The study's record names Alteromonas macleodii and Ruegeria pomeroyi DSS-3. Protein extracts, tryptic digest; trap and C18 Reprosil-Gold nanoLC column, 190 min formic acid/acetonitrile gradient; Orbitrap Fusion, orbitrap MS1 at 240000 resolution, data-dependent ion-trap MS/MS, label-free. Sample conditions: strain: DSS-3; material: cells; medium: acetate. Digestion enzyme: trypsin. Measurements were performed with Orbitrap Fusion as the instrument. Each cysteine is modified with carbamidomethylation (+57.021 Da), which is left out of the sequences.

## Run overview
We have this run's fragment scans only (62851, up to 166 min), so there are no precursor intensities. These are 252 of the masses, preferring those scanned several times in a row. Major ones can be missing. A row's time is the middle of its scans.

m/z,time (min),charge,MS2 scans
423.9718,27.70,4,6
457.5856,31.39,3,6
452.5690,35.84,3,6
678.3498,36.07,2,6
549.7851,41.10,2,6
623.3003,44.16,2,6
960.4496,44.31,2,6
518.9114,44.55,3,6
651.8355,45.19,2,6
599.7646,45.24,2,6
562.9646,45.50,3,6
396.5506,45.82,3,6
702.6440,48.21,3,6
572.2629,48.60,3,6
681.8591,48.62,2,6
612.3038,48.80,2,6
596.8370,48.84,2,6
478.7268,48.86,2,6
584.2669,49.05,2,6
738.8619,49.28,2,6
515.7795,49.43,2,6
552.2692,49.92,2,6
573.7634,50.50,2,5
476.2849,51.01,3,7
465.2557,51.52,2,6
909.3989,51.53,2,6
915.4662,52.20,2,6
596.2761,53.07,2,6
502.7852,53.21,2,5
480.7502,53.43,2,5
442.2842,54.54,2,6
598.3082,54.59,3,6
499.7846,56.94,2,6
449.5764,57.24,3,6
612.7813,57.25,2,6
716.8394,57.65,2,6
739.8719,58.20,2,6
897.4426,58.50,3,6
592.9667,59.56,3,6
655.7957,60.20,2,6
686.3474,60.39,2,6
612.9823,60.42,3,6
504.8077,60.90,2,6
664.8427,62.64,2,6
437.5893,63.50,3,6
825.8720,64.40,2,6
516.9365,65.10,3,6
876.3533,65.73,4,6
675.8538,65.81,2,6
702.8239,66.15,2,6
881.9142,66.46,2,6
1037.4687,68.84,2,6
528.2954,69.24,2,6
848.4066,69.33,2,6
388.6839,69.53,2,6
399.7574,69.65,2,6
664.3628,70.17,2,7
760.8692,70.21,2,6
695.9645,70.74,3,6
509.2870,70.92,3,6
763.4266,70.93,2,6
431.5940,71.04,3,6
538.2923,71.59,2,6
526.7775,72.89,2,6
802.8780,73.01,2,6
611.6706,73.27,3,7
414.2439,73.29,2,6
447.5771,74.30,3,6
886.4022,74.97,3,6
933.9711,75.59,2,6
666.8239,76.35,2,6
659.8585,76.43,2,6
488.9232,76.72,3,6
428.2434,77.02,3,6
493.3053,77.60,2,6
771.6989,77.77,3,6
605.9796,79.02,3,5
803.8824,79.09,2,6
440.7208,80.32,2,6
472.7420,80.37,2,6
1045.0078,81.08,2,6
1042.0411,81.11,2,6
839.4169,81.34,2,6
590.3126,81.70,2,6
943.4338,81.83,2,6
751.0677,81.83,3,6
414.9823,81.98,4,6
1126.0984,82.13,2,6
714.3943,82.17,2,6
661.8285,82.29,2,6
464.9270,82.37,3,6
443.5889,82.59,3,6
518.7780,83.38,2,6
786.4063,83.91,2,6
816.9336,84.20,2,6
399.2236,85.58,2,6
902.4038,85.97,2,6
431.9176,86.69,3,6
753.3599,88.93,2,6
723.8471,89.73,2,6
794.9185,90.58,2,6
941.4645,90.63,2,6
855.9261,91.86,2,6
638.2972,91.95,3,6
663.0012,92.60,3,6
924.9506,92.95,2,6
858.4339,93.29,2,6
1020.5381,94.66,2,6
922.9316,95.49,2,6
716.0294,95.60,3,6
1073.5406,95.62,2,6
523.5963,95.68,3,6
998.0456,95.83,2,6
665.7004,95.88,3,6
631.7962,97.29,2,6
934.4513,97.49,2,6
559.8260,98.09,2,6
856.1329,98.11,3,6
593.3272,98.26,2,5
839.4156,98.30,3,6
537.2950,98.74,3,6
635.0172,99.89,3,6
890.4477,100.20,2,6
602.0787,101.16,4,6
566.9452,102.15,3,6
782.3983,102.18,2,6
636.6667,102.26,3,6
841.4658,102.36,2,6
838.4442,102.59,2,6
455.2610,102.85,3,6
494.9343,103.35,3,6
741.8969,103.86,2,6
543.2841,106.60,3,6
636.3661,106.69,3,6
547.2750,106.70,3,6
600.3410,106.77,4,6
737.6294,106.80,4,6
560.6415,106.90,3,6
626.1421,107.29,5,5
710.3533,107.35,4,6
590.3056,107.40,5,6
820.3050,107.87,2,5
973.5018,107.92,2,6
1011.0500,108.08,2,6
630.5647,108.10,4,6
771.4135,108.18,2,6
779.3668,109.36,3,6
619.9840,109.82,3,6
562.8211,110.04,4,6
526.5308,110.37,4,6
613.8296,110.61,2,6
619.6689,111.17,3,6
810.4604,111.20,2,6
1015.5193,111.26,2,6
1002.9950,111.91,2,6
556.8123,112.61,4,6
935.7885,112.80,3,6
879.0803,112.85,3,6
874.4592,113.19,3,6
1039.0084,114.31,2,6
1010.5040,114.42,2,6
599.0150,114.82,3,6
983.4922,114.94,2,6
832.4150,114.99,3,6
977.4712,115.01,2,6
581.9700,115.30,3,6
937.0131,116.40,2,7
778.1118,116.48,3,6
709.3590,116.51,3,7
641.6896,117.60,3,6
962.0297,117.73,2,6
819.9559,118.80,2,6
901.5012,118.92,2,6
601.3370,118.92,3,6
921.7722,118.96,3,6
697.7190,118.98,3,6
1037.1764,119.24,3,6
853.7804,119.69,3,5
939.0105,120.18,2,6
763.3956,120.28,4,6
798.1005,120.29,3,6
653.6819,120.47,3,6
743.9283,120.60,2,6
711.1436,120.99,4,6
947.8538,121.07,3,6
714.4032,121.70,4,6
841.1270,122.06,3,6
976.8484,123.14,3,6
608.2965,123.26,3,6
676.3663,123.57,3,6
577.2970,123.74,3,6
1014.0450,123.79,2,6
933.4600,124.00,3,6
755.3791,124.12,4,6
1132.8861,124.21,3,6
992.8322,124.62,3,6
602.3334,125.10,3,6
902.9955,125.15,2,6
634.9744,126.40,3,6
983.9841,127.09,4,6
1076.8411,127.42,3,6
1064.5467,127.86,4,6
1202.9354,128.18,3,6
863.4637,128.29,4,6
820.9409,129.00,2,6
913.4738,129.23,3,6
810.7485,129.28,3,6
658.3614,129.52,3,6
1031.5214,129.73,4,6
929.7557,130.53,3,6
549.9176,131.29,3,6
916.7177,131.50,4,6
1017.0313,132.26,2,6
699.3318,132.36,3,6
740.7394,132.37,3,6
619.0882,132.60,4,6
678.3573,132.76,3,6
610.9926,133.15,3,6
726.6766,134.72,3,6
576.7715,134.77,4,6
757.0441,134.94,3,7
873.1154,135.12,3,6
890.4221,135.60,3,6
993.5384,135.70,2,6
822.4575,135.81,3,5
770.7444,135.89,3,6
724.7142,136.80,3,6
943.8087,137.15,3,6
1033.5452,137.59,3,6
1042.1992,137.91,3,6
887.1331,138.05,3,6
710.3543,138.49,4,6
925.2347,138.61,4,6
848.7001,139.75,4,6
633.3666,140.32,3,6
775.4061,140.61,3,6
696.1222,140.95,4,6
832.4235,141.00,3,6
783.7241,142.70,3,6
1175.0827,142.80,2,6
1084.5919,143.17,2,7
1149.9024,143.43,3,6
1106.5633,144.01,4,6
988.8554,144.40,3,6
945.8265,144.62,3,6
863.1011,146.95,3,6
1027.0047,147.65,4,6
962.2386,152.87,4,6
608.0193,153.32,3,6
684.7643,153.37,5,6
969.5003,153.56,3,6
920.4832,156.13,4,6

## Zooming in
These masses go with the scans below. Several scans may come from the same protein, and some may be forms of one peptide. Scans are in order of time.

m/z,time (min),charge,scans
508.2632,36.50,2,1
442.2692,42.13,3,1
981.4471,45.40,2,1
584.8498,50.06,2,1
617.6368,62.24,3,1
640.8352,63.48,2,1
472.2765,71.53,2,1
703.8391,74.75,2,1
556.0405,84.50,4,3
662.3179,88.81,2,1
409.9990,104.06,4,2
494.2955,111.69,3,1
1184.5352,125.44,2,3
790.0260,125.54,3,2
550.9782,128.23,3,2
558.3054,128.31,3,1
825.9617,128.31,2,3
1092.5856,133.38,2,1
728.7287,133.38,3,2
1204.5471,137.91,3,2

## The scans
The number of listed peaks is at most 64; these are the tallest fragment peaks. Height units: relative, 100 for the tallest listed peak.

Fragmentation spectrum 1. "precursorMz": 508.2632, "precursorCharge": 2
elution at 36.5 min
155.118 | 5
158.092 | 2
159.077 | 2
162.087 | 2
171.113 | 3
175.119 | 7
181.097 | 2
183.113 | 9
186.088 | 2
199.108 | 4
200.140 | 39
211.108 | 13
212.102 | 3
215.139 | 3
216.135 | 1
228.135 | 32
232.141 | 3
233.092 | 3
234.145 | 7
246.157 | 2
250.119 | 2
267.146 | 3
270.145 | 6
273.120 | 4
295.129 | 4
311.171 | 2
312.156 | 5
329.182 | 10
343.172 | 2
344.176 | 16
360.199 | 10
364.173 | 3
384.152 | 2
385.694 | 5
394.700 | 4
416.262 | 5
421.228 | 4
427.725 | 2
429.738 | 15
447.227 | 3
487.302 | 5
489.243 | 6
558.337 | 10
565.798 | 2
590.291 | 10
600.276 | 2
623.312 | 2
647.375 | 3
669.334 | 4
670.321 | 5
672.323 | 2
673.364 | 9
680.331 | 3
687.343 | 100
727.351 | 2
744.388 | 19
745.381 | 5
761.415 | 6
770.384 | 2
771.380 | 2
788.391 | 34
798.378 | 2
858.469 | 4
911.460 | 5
Assigned peaks:
175.119  y1
232.141  y2
360.199  y3
489.243  y4
590.291  y5
687.343  y6
344.176  y6(2+)
788.391  y7
394.700  y7(2+)
228.135  b2
329.182  b3
158.092  y1-NH3
343.172  y3-NH3
669.334  y6-H2O
670.321  y6-NH3
770.384  y7-H2O
385.694  y7-H2O(2+)
211.108  b2-NH3
311.171  b3-H2O
312.156  b3-NH3
200.140  a2
171.113  int TP-CO
181.097  int TP-H2O
186.088  int QG
199.108  int TP
215.139  int LT
Match: NLTPTEQGR
Conf.: 0.99
Source protein: Transcriptional regulator, LysR family (SPO0870, Q5LV32)
Looks chimeric with: SGQADAAGIAR/2 at m/z 508.76, with y2 246.157, b3 273.120, y4 416.262, y5 487.302, y6 558.337, y7 673.364

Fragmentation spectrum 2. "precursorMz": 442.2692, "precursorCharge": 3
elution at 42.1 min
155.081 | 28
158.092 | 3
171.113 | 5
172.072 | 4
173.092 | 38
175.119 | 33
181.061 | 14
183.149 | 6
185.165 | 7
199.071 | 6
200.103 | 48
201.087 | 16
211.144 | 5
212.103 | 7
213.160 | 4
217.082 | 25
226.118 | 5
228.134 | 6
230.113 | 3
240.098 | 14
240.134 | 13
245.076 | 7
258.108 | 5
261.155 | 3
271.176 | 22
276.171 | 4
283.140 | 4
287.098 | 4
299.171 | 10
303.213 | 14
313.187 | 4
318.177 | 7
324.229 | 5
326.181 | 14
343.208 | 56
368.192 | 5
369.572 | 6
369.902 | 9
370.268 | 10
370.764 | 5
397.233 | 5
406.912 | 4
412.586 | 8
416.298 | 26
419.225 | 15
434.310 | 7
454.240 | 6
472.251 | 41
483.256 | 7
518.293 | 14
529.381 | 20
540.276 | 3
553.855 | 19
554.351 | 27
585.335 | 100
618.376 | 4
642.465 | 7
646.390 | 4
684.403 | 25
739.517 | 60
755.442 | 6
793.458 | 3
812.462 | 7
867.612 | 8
Assigned peaks:
175.119  y1
303.213  y2
416.298  y3
529.381  y4
642.465  y5
739.517  y6
867.612  y7
434.310  y7(2+)
201.087  b2
158.092  y1-NH3
553.855  y9-H2O(2+)
554.351  y9-NH3(2+)
618.376  y10-H2O(2+)
173.092  a2
324.229  int PLL
483.256  int QEKP
Match: AEQEKPLLIKR
Conf.: 0.99
Source protein: Polyhydroxyalkanoate synthesis repressor PhaR (SPO1294, Q5LTW6)

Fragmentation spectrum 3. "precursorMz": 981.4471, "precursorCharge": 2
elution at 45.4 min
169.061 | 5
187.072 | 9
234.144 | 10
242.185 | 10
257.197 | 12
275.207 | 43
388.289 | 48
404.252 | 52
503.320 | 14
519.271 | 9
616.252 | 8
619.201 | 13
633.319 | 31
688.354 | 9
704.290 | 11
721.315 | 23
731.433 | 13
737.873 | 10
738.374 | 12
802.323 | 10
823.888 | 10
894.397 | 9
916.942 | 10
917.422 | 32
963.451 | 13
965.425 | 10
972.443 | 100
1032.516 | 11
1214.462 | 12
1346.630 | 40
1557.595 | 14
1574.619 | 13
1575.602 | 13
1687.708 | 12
Assigned peaks:
275.207  y2
388.289  y3
503.320  y4
731.433  y6
1032.516  y9
1346.630  y12
737.873  y13(2+)
823.888  y15(2+)
916.942  y17(2+)
187.072  b2
616.252  b6
802.323  b8
1574.619  b15
1687.708  b16
257.197  y2-H2O
169.061  b2-H2O
1214.462  b12-NH3
1557.595  b15-NH3
972.443  precursor-H2O(2+)
242.185  int IK
738.374  y13(2+)+i
Match: EGEGDKGEQGEDLDDIKK
Conf.: 0.99
Source protein: Polyhydroxyalkanoate synthesis repressor PhaR (SPO1294, Q5LTW6)

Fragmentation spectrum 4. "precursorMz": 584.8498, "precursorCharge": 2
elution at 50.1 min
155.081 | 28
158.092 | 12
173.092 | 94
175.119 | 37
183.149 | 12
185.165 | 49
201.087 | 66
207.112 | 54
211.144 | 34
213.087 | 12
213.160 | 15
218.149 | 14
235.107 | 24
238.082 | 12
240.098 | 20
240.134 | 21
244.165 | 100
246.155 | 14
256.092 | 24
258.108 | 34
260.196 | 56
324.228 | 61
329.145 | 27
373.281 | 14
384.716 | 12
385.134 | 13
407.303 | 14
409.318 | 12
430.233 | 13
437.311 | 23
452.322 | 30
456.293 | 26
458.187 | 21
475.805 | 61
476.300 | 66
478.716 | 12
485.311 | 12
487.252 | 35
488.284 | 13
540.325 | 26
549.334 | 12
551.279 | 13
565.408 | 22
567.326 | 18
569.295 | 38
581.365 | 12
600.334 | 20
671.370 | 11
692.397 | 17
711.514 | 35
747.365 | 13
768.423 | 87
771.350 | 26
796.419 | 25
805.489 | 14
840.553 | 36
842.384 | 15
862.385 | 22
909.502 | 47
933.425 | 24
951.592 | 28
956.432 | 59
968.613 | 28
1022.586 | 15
Relative to scan 2, this peptide measures about 156.10 Da lighter. The peaks in common include that scan's b2. Moved by the same mass: scan 2's y3 to 260.196 (y2 here), y4 to 373.281 (y3 here), y7 to 711.514 (y6 here).
Assigned peaks:
260.196  y2
373.281  y3
711.514  y6
840.553  y7
968.613  y8
549.334  y9(2+)
201.087  b2
329.145  b3
458.187  b4
796.419  b7
909.502  b8
1022.586  b9
951.592  y8-NH3
475.805  y8-H2O(2+)
476.300  y8-NH3(2+)
540.325  y9-H2O(2+)
173.092  a2
768.423  a7
324.228  int PLL
437.311  int PLLI
452.322  int KPLL
Match: AEQEKPLLIK
Conf.: 0.99
Source protein: Polyhydroxyalkanoate synthesis repressor PhaR (SPO1294, Q5LTW6)
Looks chimeric with: AYADGSDLEAR/2 at m/z 584.27, with y1 175.119, b2 235.107, y2 246.155, y4 488.284, y7 747.365, y8 862.385, y9 933.425

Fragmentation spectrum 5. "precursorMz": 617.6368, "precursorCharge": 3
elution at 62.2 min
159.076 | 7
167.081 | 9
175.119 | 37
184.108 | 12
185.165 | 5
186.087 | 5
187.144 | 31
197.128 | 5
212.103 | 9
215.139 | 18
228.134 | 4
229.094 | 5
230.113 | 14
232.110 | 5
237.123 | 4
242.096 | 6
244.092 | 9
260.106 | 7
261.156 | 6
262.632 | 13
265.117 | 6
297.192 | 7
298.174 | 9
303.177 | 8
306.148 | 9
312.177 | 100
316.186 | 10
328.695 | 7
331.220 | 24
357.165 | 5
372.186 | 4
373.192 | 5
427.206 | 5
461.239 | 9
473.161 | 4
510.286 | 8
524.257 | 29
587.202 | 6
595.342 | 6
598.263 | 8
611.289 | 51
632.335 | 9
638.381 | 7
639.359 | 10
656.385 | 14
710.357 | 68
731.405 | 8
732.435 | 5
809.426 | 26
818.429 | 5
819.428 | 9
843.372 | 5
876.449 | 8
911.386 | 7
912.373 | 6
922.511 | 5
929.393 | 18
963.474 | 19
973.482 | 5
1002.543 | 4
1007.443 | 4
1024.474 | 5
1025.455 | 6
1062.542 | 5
Assigned peaks:
175.119  y1
312.177  y2
427.206  y3
524.257  y4
262.632  y4(2+)
611.289  y5
306.148  y5(2+)
710.357  y6
809.426  y7
922.511  y8
230.113  b3
929.393  b9
212.103  b3-H2O
911.386  b9-H2O
912.373  b9-NH3
1024.474  b10-H2O
1025.455  b10-NH3
159.076  int GT
187.144  int TL-CO
197.128  int TL-H2O
215.139  int TL
228.134  int LN
229.094  int NN
244.092  int NE
473.161  int NEND
Match: AGTLNNENDLVVSPDHR
Conf.: 0.99
Source protein: Hint domain-containing protein (SPO2693, Q5LQ03)

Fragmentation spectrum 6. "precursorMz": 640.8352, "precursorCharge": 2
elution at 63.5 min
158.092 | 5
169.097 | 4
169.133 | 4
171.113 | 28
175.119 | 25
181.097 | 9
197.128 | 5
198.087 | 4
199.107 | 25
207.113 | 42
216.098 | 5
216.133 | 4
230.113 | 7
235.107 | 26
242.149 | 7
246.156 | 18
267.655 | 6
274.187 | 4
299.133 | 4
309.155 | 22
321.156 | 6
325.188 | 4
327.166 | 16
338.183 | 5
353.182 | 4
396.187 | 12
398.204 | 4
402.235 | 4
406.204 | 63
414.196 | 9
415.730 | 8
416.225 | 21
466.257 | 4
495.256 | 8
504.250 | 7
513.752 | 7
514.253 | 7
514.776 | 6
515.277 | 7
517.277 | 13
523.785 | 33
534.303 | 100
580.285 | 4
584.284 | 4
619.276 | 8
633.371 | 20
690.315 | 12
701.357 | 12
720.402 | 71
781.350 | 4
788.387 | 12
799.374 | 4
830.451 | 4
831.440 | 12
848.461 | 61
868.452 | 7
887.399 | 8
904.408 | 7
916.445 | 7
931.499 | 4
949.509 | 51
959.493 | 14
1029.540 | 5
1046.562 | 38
Assigned peaks:
175.119  y1
338.183  y2
534.303  y4
633.371  y5
720.402  y6
848.461  y7
949.509  y8
1046.562  y9
523.785  y9(2+)
235.107  b2
158.092  y1-NH3
321.156  y2-NH3
517.277  y4-NH3
830.451  y7-H2O
831.440  y7-NH3
415.730  y7-H2O(2+)
416.225  y7-NH3(2+)
931.499  y8-H2O
466.257  y8-H2O(2+)
1029.540  y9-NH3
514.776  y9-H2O(2+)
515.277  y9-NH3(2+)
207.113  a2
169.097  int AP
169.133  int VP-CO
171.113  int PT-CO
181.097  int PT-H2O
197.128  int VP
198.087  int QS-H2O
199.107  int PT
216.098  int QS
230.113  int TQ
309.155  int PTQ-H2O
327.166  int PTQ
398.204  int APTQ
414.196  int PTQS
Match: YAPTQSVPVYR
Conf.: 0.99
Source protein: Hint domain-containing protein (SPO2693, Q5LQ03)

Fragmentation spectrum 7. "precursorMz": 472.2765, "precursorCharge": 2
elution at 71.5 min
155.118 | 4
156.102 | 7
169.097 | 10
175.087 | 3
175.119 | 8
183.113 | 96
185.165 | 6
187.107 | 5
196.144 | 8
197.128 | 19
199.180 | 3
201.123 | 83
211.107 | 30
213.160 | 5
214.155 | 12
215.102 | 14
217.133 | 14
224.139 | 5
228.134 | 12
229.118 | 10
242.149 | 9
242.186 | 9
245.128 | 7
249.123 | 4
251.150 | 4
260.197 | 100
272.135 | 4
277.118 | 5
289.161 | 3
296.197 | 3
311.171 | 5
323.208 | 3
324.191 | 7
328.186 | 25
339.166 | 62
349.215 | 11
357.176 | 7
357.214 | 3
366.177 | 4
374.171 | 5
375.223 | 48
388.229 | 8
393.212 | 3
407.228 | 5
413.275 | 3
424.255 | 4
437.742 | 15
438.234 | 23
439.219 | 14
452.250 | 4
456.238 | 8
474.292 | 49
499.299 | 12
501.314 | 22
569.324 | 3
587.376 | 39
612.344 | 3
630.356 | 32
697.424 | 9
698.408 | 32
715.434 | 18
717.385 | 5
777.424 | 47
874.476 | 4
Assigned peaks:
260.197  y2
375.223  y3
474.292  y4
587.376  y5
715.434  y6
229.118  b2
357.176  b3
569.324  b5
242.186  y2-H2O
357.214  y3-H2O
697.424  y6-H2O
698.408  y6-NH3
349.215  y6-H2O(2+)
211.107  b2-H2O
339.166  b3-H2O
452.250  b4-H2O
201.123  a2
185.165  int IV-CO
187.107  int VD-CO
213.160  int IV
214.155  int QI-CO
215.102  int VD
228.134  int VQ
242.149  int QI
328.186  int IVD
Match: EVQIVDLK
Conf.: 0.99
Source protein: Polyhydroxyalkanoate synthesis repressor PhaR (SPO1294, Q5LTW6)

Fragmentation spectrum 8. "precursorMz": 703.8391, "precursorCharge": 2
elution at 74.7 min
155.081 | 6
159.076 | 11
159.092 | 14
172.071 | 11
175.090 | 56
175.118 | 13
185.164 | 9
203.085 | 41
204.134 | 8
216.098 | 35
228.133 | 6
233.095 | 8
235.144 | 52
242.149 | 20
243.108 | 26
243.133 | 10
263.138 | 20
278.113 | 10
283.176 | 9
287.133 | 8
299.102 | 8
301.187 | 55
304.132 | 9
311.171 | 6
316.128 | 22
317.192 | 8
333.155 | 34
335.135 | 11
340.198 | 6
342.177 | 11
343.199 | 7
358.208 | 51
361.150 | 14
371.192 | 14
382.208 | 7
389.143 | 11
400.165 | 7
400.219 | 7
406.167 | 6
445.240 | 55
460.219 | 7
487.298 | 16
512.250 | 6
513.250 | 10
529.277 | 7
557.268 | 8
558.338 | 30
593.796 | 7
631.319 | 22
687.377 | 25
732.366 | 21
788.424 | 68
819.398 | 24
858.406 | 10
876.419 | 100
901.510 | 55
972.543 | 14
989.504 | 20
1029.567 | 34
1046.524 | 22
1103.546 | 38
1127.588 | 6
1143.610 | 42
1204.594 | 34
Assigned peaks:
204.134  y2
301.187  y3
358.208  y4
445.240  y5
631.319  y6
732.366  y7
819.398  y8
876.419  y9
989.504  y10
1046.524  y11
1103.546  y12
1204.594  y13
203.085  b2
304.132  b3
361.150  b4
283.176  y3-H2O
340.198  y4-H2O
858.406  y9-H2O
593.796  y13-H2O(2+)
400.165  b5-H2O
513.250  b6-H2O
175.090  a2
155.081  int GP
159.076  int TG
216.098  int TGG
228.133  int GGL
233.095  int MT
159.092  imm. W
Match: AMTGGLGSTWSGPGK
Conf.: 0.99
Source protein: Polyhydroxyalkanoate synthesis repressor PhaR (SPO1294, Q5LTW6)
Looks chimeric with: VYNGALTEAGLAAR/2 at m/z 703.37, with y1 175.118, b2 263.138, y3 317.192, y5 487.298, y6 558.338, y7 687.377, y8 788.424, y9 901.510, y10 972.543, y11 1029.567, y12 1143.610

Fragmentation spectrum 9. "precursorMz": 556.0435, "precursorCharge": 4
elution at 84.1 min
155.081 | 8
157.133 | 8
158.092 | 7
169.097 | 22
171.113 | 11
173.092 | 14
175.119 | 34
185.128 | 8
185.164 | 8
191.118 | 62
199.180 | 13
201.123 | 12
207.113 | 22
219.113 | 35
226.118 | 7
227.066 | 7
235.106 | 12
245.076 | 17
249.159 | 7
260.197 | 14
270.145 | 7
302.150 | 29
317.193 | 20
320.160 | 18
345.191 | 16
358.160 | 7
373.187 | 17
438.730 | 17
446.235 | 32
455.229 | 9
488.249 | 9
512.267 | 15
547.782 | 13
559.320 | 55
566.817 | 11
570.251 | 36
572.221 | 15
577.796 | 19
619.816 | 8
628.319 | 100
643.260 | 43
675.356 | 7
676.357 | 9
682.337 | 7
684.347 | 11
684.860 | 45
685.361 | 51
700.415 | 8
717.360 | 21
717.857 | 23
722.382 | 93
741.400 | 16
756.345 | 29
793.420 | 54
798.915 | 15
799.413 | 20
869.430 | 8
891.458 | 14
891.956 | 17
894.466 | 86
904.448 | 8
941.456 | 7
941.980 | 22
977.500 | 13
Assigned peaks:
175.119  y1
675.356  y5
941.456  y7
577.796  y9(2+)
628.319  y10(2+)
684.860  y11(2+)
741.400  y12(2+)
798.915  y13(2+)
891.458  y15(2+)
941.980  y16(2+)
977.500  y17(2+)
684.347  y18(3+)
171.113  b2
158.092  y1-NH3
270.145  int PAT
570.251  int PATGQD
685.361  y11(2+)+i
799.413  y13(2+)+i
891.956  y15(2+)+i
Match: GLPATGQDLITGRHECLNLR
Conf.: 0.99
Source protein: Transcriptional regulator, LysR family (SPO0870, Q5LV32)

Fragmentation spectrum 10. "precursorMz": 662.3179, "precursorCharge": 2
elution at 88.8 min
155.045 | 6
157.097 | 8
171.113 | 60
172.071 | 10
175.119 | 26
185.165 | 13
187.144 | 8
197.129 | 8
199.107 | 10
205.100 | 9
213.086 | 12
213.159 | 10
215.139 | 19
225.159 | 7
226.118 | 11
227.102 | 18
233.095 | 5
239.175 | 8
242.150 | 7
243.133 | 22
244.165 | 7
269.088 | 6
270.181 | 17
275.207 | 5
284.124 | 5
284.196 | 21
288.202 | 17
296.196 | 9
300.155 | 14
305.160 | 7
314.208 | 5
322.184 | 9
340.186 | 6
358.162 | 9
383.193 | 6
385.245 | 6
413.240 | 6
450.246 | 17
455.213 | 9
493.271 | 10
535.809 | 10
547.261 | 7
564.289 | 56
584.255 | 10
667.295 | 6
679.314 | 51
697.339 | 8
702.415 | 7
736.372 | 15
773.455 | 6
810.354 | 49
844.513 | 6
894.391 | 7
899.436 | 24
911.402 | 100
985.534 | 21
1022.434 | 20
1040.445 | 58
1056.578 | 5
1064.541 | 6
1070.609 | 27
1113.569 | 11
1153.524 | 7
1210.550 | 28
Assigned peaks:
175.119  y1
322.184  y2
450.246  y4
564.289  y5
679.314  y6
810.354  y7
911.402  y8
1040.445  y9
1153.524  y10
1210.550  y11
171.113  b2
284.196  b3
413.240  b4
305.160  y2-NH3
547.261  y5-NH3
1022.434  y9-H2O
385.245  a4
172.071  int NG
205.100  int TM-CO
215.139  int LE-CO
233.095  int TM
243.133  int LE
300.155  int GLE
Match: LGLETMDNGAFR
Conf.: 0.99
Source protein: Hint domain-containing protein (SPO2693, Q5LQ03)

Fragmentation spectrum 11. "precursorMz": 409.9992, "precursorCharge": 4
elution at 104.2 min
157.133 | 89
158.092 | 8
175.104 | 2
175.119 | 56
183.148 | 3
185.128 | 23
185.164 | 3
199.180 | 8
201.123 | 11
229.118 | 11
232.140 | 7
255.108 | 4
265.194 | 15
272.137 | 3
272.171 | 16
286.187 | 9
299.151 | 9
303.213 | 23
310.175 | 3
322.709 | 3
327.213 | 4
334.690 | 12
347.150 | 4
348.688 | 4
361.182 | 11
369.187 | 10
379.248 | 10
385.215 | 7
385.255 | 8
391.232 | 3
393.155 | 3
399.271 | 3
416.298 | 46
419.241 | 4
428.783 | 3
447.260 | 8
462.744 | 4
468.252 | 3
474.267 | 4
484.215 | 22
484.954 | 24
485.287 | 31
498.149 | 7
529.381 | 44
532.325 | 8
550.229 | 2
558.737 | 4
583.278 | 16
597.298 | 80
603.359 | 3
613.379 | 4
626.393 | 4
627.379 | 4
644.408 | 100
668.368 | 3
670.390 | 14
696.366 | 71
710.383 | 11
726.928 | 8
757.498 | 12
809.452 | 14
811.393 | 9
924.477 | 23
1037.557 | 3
Assigned peaks:
175.119  y1
303.213  y2
416.298  y3
529.381  y4
265.194  y4(2+)
644.408  y5
322.709  y5(2+)
757.498  y6
379.248  y6(2+)
428.783  y7(2+)
670.390  y11(2+)
447.260  y11(3+)
726.928  y12(2+)
484.954  y12(3+)
185.128  b2
158.092  y1-NH3
399.271  y3-NH3
626.393  y5-H2O
627.379  y5-NH3
157.133  a2
201.123  int LD-CO
229.118  int LD
272.137  int DR
369.187  int DRP
468.252  int RPDV
484.215  int DRPD
485.287  y12(3+)+i
Match: ALLDRPDVIDLLKR
Conf.: 0.99
Source protein: Hint domain-containing protein (SPO2693, Q5LQ03)

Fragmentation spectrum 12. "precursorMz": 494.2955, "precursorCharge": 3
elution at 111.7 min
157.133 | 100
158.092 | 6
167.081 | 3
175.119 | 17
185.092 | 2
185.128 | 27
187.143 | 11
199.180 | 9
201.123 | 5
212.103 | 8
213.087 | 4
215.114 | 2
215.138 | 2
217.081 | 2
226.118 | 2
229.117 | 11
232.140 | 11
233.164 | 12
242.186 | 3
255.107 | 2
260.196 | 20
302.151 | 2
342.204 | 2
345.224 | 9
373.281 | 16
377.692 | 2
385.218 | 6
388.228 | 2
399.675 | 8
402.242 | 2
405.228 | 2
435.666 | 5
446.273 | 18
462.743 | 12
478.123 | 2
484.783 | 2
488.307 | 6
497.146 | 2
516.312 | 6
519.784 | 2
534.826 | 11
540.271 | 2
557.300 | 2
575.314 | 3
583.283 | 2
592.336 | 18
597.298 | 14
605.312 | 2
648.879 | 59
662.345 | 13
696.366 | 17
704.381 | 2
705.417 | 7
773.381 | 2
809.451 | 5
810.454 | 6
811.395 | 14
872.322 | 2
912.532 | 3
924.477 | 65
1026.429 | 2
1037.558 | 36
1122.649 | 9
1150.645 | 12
Relative to scan 11, this peptide measures about 156.10 Da lighter. The peaks in common include scan 11's b2. Moved by the same mass, divided by the ion's charge: that scan's y3 to 260.196 (y2 here), y4 to 373.281 (y3 here), y4(2+) to 187.143 (y3(2+) here), y5 to 488.307 (y4 here), y11(2+) to 592.336 (y10(2+) here).
Assigned peaks:
260.196  y2
373.281  y3
187.143  y3(2+)
488.307  y4
912.532  y8
534.826  y9(2+)
592.336  y10(2+)
648.879  y11(2+)
705.417  y12(2+)
185.128  b2
242.186  y2-H2O
157.133  a2
185.092  int PD-CO
201.123  int LD-CO
213.087  int PD
229.117  int LD
342.204  int LLD
385.218  int LDR
Match: ALLDRPDVIDLLK
Conf.: 0.99
Source protein: Hint domain-containing protein (SPO2693, Q5LQ03)

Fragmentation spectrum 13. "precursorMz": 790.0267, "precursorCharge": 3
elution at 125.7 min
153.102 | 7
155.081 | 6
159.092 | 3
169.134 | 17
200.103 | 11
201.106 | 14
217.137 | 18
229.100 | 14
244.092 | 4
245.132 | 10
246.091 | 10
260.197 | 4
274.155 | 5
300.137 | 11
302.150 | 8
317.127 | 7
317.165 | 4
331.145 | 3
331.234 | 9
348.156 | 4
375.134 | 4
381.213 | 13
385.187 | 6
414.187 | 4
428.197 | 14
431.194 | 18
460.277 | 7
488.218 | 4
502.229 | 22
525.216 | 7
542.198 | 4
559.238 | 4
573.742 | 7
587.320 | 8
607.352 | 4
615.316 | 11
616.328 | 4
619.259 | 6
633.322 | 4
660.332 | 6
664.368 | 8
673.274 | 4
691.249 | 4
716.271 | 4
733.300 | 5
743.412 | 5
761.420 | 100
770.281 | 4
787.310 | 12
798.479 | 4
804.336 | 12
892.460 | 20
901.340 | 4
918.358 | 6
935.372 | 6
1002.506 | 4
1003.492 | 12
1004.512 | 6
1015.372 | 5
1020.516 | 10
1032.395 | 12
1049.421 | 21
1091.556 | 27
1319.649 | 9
Assigned peaks:
260.197  y2
331.234  y3
460.277  y4
664.368  y6
761.420  y7
381.213  y7(2+)
892.460  y8
1020.516  y9
1091.556  y10
1319.649  y12
660.332  y12(2+)
245.132  b2
488.218  b4
619.259  b5
733.300  b6
804.336  b7
935.372  b8
1049.421  b9
743.412  y7-H2O
1002.506  y9-H2O
1003.492  y9-NH3
716.271  b6-NH3
787.310  b7-NH3
918.358  b8-NH3
1032.395  b9-NH3
217.137  a2
155.081  int PG
200.103  int AQ
201.106  int PM-CO
229.100  int PM
244.092  int EN
246.091  int NM
300.137  int PMA
302.150  int PGF
317.127  int MNA
331.145  int MAQ
348.156  int FEA
375.134  int MEN
428.197  int PMAQ
431.194  int PGFE
502.229  int PGFEA
559.238  int PMAQM
615.316  int PGFEAL
Match: LMENMNAMNPMAQMPGFEALK
Conf.: 0.99
Source protein: Polyhydroxyalkanoate synthesis repressor PhaR (SPO1294, Q5LTW6)

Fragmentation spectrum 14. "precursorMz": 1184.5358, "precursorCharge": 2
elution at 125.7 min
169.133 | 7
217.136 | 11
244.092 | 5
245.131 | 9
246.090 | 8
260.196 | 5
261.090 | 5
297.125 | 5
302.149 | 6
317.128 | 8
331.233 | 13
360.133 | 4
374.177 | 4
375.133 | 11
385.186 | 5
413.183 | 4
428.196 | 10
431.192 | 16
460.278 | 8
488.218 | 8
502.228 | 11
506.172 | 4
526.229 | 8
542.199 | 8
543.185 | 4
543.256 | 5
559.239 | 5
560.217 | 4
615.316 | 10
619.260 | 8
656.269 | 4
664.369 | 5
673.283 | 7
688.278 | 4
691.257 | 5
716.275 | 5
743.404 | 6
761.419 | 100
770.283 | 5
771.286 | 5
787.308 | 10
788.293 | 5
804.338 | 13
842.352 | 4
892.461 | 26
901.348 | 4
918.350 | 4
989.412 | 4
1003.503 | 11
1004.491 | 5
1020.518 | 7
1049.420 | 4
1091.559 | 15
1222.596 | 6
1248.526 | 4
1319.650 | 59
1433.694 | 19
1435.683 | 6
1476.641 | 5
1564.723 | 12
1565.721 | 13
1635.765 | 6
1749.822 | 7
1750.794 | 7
The same neutral mass as scan 13, at another charge and at about the same time. Recurring here: that scan's y3, y4, y6, y7, y8, y9, y10 and y12.
Assigned peaks:
260.196  y2
331.233  y3
460.278  y4
664.369  y6
761.419  y7
892.461  y8
1020.518  y9
1091.559  y10
1222.596  y11
1319.650  y12
1433.694  y13
1564.723  y14
1635.765  y15
1749.822  y16
245.131  b2
374.177  b3
488.218  b4
619.260  b5
804.338  b7
1049.420  b9
743.404  y7-H2O
1003.503  y9-NH3
716.275  b6-NH3
787.308  b7-NH3
918.350  b8-NH3
217.136  a2
244.092  int EN
246.090  int NM
261.090  int ME
302.149  int PGF
317.128  int MNA
360.133  int NMN
375.133  int MEN
428.196  int PMAQ
431.192  int PGFE
502.228  int PGFEA
506.172  int MENM
559.239  int PMAQM
615.316  int PGFEAL
1565.721  y14+i
Match: LMENMNAMNPMAQMPGFEALK
Conf.: 0.99
Source protein: Polyhydroxyalkanoate synthesis repressor PhaR (SPO1294, Q5LTW6)

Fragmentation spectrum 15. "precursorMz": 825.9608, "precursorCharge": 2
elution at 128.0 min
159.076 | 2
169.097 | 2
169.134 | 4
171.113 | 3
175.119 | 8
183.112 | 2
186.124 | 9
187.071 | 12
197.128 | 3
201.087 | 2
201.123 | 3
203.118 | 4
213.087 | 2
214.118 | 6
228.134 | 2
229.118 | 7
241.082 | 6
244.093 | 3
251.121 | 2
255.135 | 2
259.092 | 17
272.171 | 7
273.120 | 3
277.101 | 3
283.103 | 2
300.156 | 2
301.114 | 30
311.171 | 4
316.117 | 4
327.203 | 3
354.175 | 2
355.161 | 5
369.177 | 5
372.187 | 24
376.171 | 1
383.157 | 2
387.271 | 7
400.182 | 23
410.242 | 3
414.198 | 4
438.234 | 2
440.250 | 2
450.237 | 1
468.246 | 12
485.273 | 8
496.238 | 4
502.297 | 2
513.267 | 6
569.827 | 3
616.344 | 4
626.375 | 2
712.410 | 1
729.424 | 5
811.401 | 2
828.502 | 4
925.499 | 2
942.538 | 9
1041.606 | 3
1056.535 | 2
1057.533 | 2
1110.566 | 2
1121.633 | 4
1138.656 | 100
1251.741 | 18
Assigned peaks:
175.119  y1
387.271  y3
502.297  y4
616.344  y5
729.424  y6
942.538  y8
1041.606  y9
1138.656  y10
569.827  y10(2+)
1251.741  y11
626.375  y11(2+)
187.071  b2
301.114  b3
400.182  b4
513.267  b5
485.273  y4-NH3
1121.633  y10-NH3
283.103  b3-H2O
383.157  b4-NH3
496.238  b5-NH3
159.076  a2
273.120  a3
372.187  a4
169.134  int PV-CO
186.124  int NV-CO
197.128  int PV
201.123  int DL-CO
214.118  int NV
228.134  int LN
229.118  int DL
244.093  int EN
311.171  int PVN
327.203  int NVL
410.242  int PVNV
Match: GENVLPVNVLNDLVR
Conf.: 0.99
Source protein: Polyhydroxyalkanoate synthesis repressor PhaR (SPO1294, Q5LTW6)

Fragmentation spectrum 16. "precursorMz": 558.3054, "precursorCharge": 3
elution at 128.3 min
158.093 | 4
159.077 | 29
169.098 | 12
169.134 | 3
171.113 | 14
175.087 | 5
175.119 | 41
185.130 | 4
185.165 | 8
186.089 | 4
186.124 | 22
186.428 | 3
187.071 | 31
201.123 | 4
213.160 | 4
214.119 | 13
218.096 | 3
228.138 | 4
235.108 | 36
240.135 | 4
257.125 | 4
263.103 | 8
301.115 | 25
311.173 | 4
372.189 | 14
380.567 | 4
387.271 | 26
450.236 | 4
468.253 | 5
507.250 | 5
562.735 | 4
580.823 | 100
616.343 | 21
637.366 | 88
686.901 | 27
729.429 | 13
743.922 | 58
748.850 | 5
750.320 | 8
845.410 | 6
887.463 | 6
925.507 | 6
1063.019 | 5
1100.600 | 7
Assigned peaks: none
Match: not identified

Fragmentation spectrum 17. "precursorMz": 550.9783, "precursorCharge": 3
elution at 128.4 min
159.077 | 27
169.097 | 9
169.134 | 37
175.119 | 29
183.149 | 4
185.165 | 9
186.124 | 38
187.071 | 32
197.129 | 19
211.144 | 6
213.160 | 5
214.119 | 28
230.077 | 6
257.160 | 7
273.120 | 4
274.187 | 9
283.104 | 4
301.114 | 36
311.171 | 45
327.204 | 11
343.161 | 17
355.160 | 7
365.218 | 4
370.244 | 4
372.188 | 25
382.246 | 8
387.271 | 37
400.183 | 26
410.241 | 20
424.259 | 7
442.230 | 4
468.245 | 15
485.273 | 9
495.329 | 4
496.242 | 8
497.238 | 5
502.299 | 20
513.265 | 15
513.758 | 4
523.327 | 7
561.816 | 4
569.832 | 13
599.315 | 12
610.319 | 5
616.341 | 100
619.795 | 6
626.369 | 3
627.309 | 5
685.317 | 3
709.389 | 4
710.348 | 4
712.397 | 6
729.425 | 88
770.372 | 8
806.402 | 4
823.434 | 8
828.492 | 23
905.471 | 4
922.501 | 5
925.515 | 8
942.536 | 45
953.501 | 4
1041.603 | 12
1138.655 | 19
Same neutral mass as scan 15, at another charge and at about the same time. Recurring here: scan 15's y4, y5, y6, y8, y9, y10, y10(2+) and y11(2+).
Assigned peaks:
175.119  y1
274.187  y2
387.271  y3
502.299  y4
616.341  y5
729.425  y6
365.218  y6(2+)
828.492  y7
942.536  y8
1041.603  y9
1138.655  y10
569.832  y10(2+)
626.369  y11(2+)
187.071  b2
301.114  b3
400.183  b4
513.265  b5
610.319  b6
709.389  b7
823.434  b8
922.501  b9
257.160  y2-NH3
370.244  y3-NH3
485.273  y4-NH3
599.315  y5-NH3
712.397  y6-NH3
925.515  y8-NH3
283.104  b3-H2O
496.242  b5-NH3
806.402  b8-NH3
905.471  b9-NH3
159.077  a2
273.120  a3
372.188  a4
169.134  int PV-CO
183.149  int LP-CO
185.165  int VL-CO
186.124  int NV-CO
197.129  int PV
211.144  int LP
213.160  int VL
214.119  int NV
230.077  int ND
311.171  int PVN
327.204  int NVL
343.161  int ENV
410.241  int PVNV
442.230  int VLND
523.327  int PVNVL
Match: GENVLPVNVLNDLVR
Conf.: 0.99
Source protein: Polyhydroxyalkanoate synthesis repressor PhaR (SPO1294, Q5LTW6)

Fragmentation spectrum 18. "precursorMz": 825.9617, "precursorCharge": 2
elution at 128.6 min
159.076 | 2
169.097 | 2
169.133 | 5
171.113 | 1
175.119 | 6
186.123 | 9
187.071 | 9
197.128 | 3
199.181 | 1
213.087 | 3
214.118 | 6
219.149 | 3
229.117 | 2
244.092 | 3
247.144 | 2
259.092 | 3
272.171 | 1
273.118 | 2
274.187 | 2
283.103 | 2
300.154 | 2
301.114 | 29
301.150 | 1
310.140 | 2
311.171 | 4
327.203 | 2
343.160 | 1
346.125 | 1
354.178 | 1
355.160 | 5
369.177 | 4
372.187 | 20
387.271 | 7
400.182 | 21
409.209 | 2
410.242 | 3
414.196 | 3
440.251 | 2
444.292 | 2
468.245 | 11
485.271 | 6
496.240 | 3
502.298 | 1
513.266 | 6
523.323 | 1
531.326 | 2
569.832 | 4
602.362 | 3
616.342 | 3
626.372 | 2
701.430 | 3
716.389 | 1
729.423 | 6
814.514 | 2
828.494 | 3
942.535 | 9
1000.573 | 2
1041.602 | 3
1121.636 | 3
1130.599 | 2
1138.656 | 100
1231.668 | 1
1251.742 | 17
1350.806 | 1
Same precursor as scan 15. Recurring here: scan 15's y5, y6, y8, y9, y10, y10(2+), y11 and y11(2+).
Assigned peaks:
175.119  y1
274.187  y2
387.271  y3
502.298  y4
616.342  y5
729.423  y6
828.494  y7
942.535  y8
1041.602  y9
1138.656  y10
569.832  y10(2+)
1251.742  y11
626.372  y11(2+)
1350.806  y12
187.071  b2
301.114  b3
400.182  b4
513.266  b5
485.271  y4-NH3
1121.636  y10-NH3
283.103  b3-H2O
496.240  b5-NH3
159.076  a2
273.118  a3
372.187  a4
169.133  int PV-CO
186.123  int NV-CO
197.128  int PV
214.118  int NV
229.117  int DL
244.092  int EN
311.171  int PVN
327.203  int NVL
343.160  int ENV
410.242  int PVNV
523.323  int PVNVL
Match: GENVLPVNVLNDLVR
Conf.: 0.99
Source protein: Polyhydroxyalkanoate synthesis repressor PhaR (SPO1294, Q5LTW6)
Looks chimeric with: FVEAGKLDGAAAITEDALVASGLVR/3 at m/z 825.11, with b2 247.144, y4 444.292, y5 531.326, y6 602.362, y7 701.430, y8 814.514, y10 1000.573

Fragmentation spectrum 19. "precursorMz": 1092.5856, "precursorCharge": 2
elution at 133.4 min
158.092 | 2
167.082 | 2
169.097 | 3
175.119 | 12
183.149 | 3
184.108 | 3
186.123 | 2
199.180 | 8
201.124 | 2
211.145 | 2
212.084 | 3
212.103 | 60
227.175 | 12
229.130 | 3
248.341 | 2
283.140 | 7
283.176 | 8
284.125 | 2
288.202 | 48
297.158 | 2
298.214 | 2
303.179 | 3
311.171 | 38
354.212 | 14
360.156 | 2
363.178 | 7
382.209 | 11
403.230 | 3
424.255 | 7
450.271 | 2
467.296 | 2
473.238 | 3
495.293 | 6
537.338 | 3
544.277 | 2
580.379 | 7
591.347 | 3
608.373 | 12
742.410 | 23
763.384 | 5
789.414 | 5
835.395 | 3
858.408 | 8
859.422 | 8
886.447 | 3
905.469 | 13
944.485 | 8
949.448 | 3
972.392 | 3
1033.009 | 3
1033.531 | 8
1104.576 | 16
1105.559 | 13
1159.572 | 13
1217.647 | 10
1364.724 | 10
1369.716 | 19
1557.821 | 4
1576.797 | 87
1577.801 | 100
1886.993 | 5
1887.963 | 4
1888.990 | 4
Assigned peaks:
175.119  y1
288.202  y2
403.230  y3
742.410  y6
905.469  y7
1033.531  y8
1104.576  y9
1217.647  y10
1364.724  y11
1576.797  y13
1886.993  y16
227.175  b2
298.214  b3
608.373  b6
158.092  y1-NH3
544.277  y9-NH3(2+)
886.447  y15-H2O(2+)
591.347  b6-NH3
199.180  a2
580.379  a6
169.097  int AP
184.108  int PN-CO
212.103  int PN
283.140  int APN
311.171  int PNV
360.156  int PDF
382.209  int APNV
473.238  int PDFL
1577.801  y13+i
Match: LLAPNVPDFLAQYPEIDIR
Conf.: 0.99
Source protein: Transcriptional regulator, LysR family (SPO0870, Q5LV32)

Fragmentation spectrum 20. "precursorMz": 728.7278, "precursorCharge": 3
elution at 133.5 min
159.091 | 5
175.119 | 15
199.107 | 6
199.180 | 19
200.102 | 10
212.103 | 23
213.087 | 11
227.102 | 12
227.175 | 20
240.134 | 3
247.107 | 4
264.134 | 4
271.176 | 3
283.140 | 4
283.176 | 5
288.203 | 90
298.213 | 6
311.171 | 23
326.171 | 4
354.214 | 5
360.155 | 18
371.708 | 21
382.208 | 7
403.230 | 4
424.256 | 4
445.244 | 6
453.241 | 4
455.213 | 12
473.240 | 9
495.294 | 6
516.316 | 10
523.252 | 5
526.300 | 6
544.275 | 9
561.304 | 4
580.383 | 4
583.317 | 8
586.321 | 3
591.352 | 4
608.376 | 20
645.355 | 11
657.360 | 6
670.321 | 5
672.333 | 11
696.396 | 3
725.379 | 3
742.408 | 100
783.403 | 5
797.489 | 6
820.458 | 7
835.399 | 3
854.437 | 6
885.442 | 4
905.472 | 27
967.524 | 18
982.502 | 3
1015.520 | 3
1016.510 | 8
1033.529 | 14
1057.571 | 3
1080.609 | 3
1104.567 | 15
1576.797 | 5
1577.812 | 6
Same neutral mass as scan 19, in a different charge state and at about the same time. Recurring here: that scan's y1, y2, y3, y6, y7, y8, y9 and y13.
Assigned peaks:
175.119  y1
288.203  y2
403.230  y3
516.316  y4
645.355  y5
742.408  y6
371.708  y6(2+)
905.472  y7
453.241  y7(2+)
1033.529  y8
1104.567  y9
1576.797  y13
227.175  b2
298.213  b3
608.376  b6
820.458  b8
967.524  b9
1080.609  b10
271.176  y2-NH3
725.379  y6-NH3
1015.520  y8-H2O
1016.510  y8-NH3
544.275  y9-NH3(2+)
591.352  b6-NH3
199.180  a2
580.383  a6
199.107  int PE-CO
200.102  int AQ
212.103  int PN
213.087  int PD
227.102  int PE
283.140  int APN
311.171  int PNV
360.155  int PDF
382.208  int APNV
455.213  int PEID
473.240  int PDFL
523.252  int PNVPD
670.321  int PNVPDF
672.333  int PDFLAQ
1577.812  y13+i
Match: LLAPNVPDFLAQYPEIDIR
Conf.: 0.99
Source protein: Transcriptional regulator, LysR family (SPO0870, Q5LV32)

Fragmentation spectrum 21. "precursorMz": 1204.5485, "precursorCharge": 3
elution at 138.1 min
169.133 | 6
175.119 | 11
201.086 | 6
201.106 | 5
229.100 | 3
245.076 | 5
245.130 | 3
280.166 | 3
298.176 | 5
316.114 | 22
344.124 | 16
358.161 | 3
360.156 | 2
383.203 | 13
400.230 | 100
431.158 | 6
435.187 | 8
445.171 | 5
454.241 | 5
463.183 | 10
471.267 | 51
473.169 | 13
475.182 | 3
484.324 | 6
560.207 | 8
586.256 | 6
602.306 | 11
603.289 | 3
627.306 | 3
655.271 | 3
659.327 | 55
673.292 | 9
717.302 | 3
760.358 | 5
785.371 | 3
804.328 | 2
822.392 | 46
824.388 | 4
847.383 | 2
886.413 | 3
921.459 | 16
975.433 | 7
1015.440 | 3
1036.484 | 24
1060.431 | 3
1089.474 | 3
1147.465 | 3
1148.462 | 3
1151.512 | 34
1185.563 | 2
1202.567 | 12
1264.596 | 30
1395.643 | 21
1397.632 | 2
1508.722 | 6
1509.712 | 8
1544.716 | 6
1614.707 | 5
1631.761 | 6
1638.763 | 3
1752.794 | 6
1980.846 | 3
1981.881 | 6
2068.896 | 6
Assigned peaks:
175.119  y1
400.230  y4
471.267  y5
602.306  y6
659.327  y7
822.392  y8
921.459  y9
1036.484  y10
1151.512  y11
1264.596  y12
1395.643  y13
1508.722  y14
1752.794  y16
201.086  b2
316.114  b3
463.183  b4
760.358  b7
847.383  b8
975.433  b10
1089.474  b11
1202.567  b12
1544.716  b16
1631.761  b17
383.203  y4-NH3
454.241  y5-NH3
445.171  b4-H2O
1614.707  b17-NH3
435.187  a4
201.106  int PM-CO
229.100  int PM
245.076  int ED
245.130  int FP
280.166  int PVT-H2O
298.176  int PVT
358.161  int DEL
360.156  int DFP
431.158  int SPMD
473.169  int PMDE
475.182  int MLDD
586.256  int PMDEL
Match: AEDFPVTSGANLGDGISPMDELMLDDVYGMAPGAR
Conf.: 0.99
Source protein: Hint domain-containing protein (SPO2693, Q5LQ03)

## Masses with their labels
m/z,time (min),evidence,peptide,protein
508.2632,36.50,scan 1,NLTPTEQGR,"Transcriptional regulator, LysR family (Q5LV32)"
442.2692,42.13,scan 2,AEQEKPLLIKR,Polyhydroxyalkanoate synthesis repressor PhaR (Q5LTW6)
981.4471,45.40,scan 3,EGEGDKGEQGEDLDDIKK,Polyhydroxyalkanoate synthesis repressor PhaR (Q5LTW6)
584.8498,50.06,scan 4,AEQEKPLLIK,Polyhydroxyalkanoate synthesis repressor PhaR (Q5LTW6)
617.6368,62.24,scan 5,AGTLNNENDLVVSPDHR,Hint domain-containing protein (Q5LQ03)
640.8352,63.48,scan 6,YAPTQSVPVYR,Hint domain-containing protein (Q5LQ03)
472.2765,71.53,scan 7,EVQIVDLK,Polyhydroxyalkanoate synthesis repressor PhaR (Q5LTW6)
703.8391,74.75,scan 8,AMTGGLGSTWSGPGK,Polyhydroxyalkanoate synthesis repressor PhaR (Q5LTW6)
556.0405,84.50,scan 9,GLPATGQDLITGRHECLNLR,"Transcriptional regulator, LysR family (Q5LV32)"
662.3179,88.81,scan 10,LGLETMDNGAFR,Hint domain-containing protein (Q5LQ03)
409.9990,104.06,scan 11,ALLDRPDVIDLLKR,Hint domain-containing protein (Q5LQ03)
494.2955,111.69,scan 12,ALLDRPDVIDLLK,Hint domain-containing protein (Q5LQ03)
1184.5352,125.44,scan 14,LMENMNAMNPMAQMPGFEALK,Polyhydroxyalkanoate synthesis repressor PhaR (Q5LTW6)
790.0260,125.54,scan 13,LMENMNAMNPMAQMPGFEALK,Polyhydroxyalkanoate synthesis repressor PhaR (Q5LTW6)
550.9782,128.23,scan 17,GENVLPVNVLNDLVR,Polyhydroxyalkanoate synthesis repressor PhaR (Q5LTW6)
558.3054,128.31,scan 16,unlabelled,-
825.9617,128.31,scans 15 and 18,GENVLPVNVLNDLVR,Polyhydroxyalkanoate synthesis repressor PhaR (Q5LTW6)
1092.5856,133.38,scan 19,LLAPNVPDFLAQYPEIDIR,"Transcriptional regulator, LysR family (Q5LV32)"
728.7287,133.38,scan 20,LLAPNVPDFLAQYPEIDIR,"Transcriptional regulator, LysR family (Q5LV32)"
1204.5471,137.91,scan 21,AEDFPVTSGANLGDGISPMDELMLDDVYGMAPGAR,Hint domain-containing protein (Q5LQ03)

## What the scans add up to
- Scans 1, 9, 19 and 20: 3 peptides of Transcriptional regulator, LysR family (SPO0870, Q5LV32). These scans cover residues 55-63, 106-124 and 176-195 of its 307 residues.
- Scans 2, 3, 4, 7, 8, 13, 14, 15, 17 and 18: 7 peptides of Polyhydroxyalkanoate synthesis repressor PhaR (SPO1294, Q5LTW6). These scans cover residues 2-12, 41-48, 69-83, 111-131 and 140-172 of its 185 residues.
- Scans 5, 6, 10, 11, 12 and 21: 6 peptides of Hint domain-containing protein (SPO2693, Q5LQ03). These scans cover residues 4-49, 53-64, 203-219 and 318-331 of its 336 residues.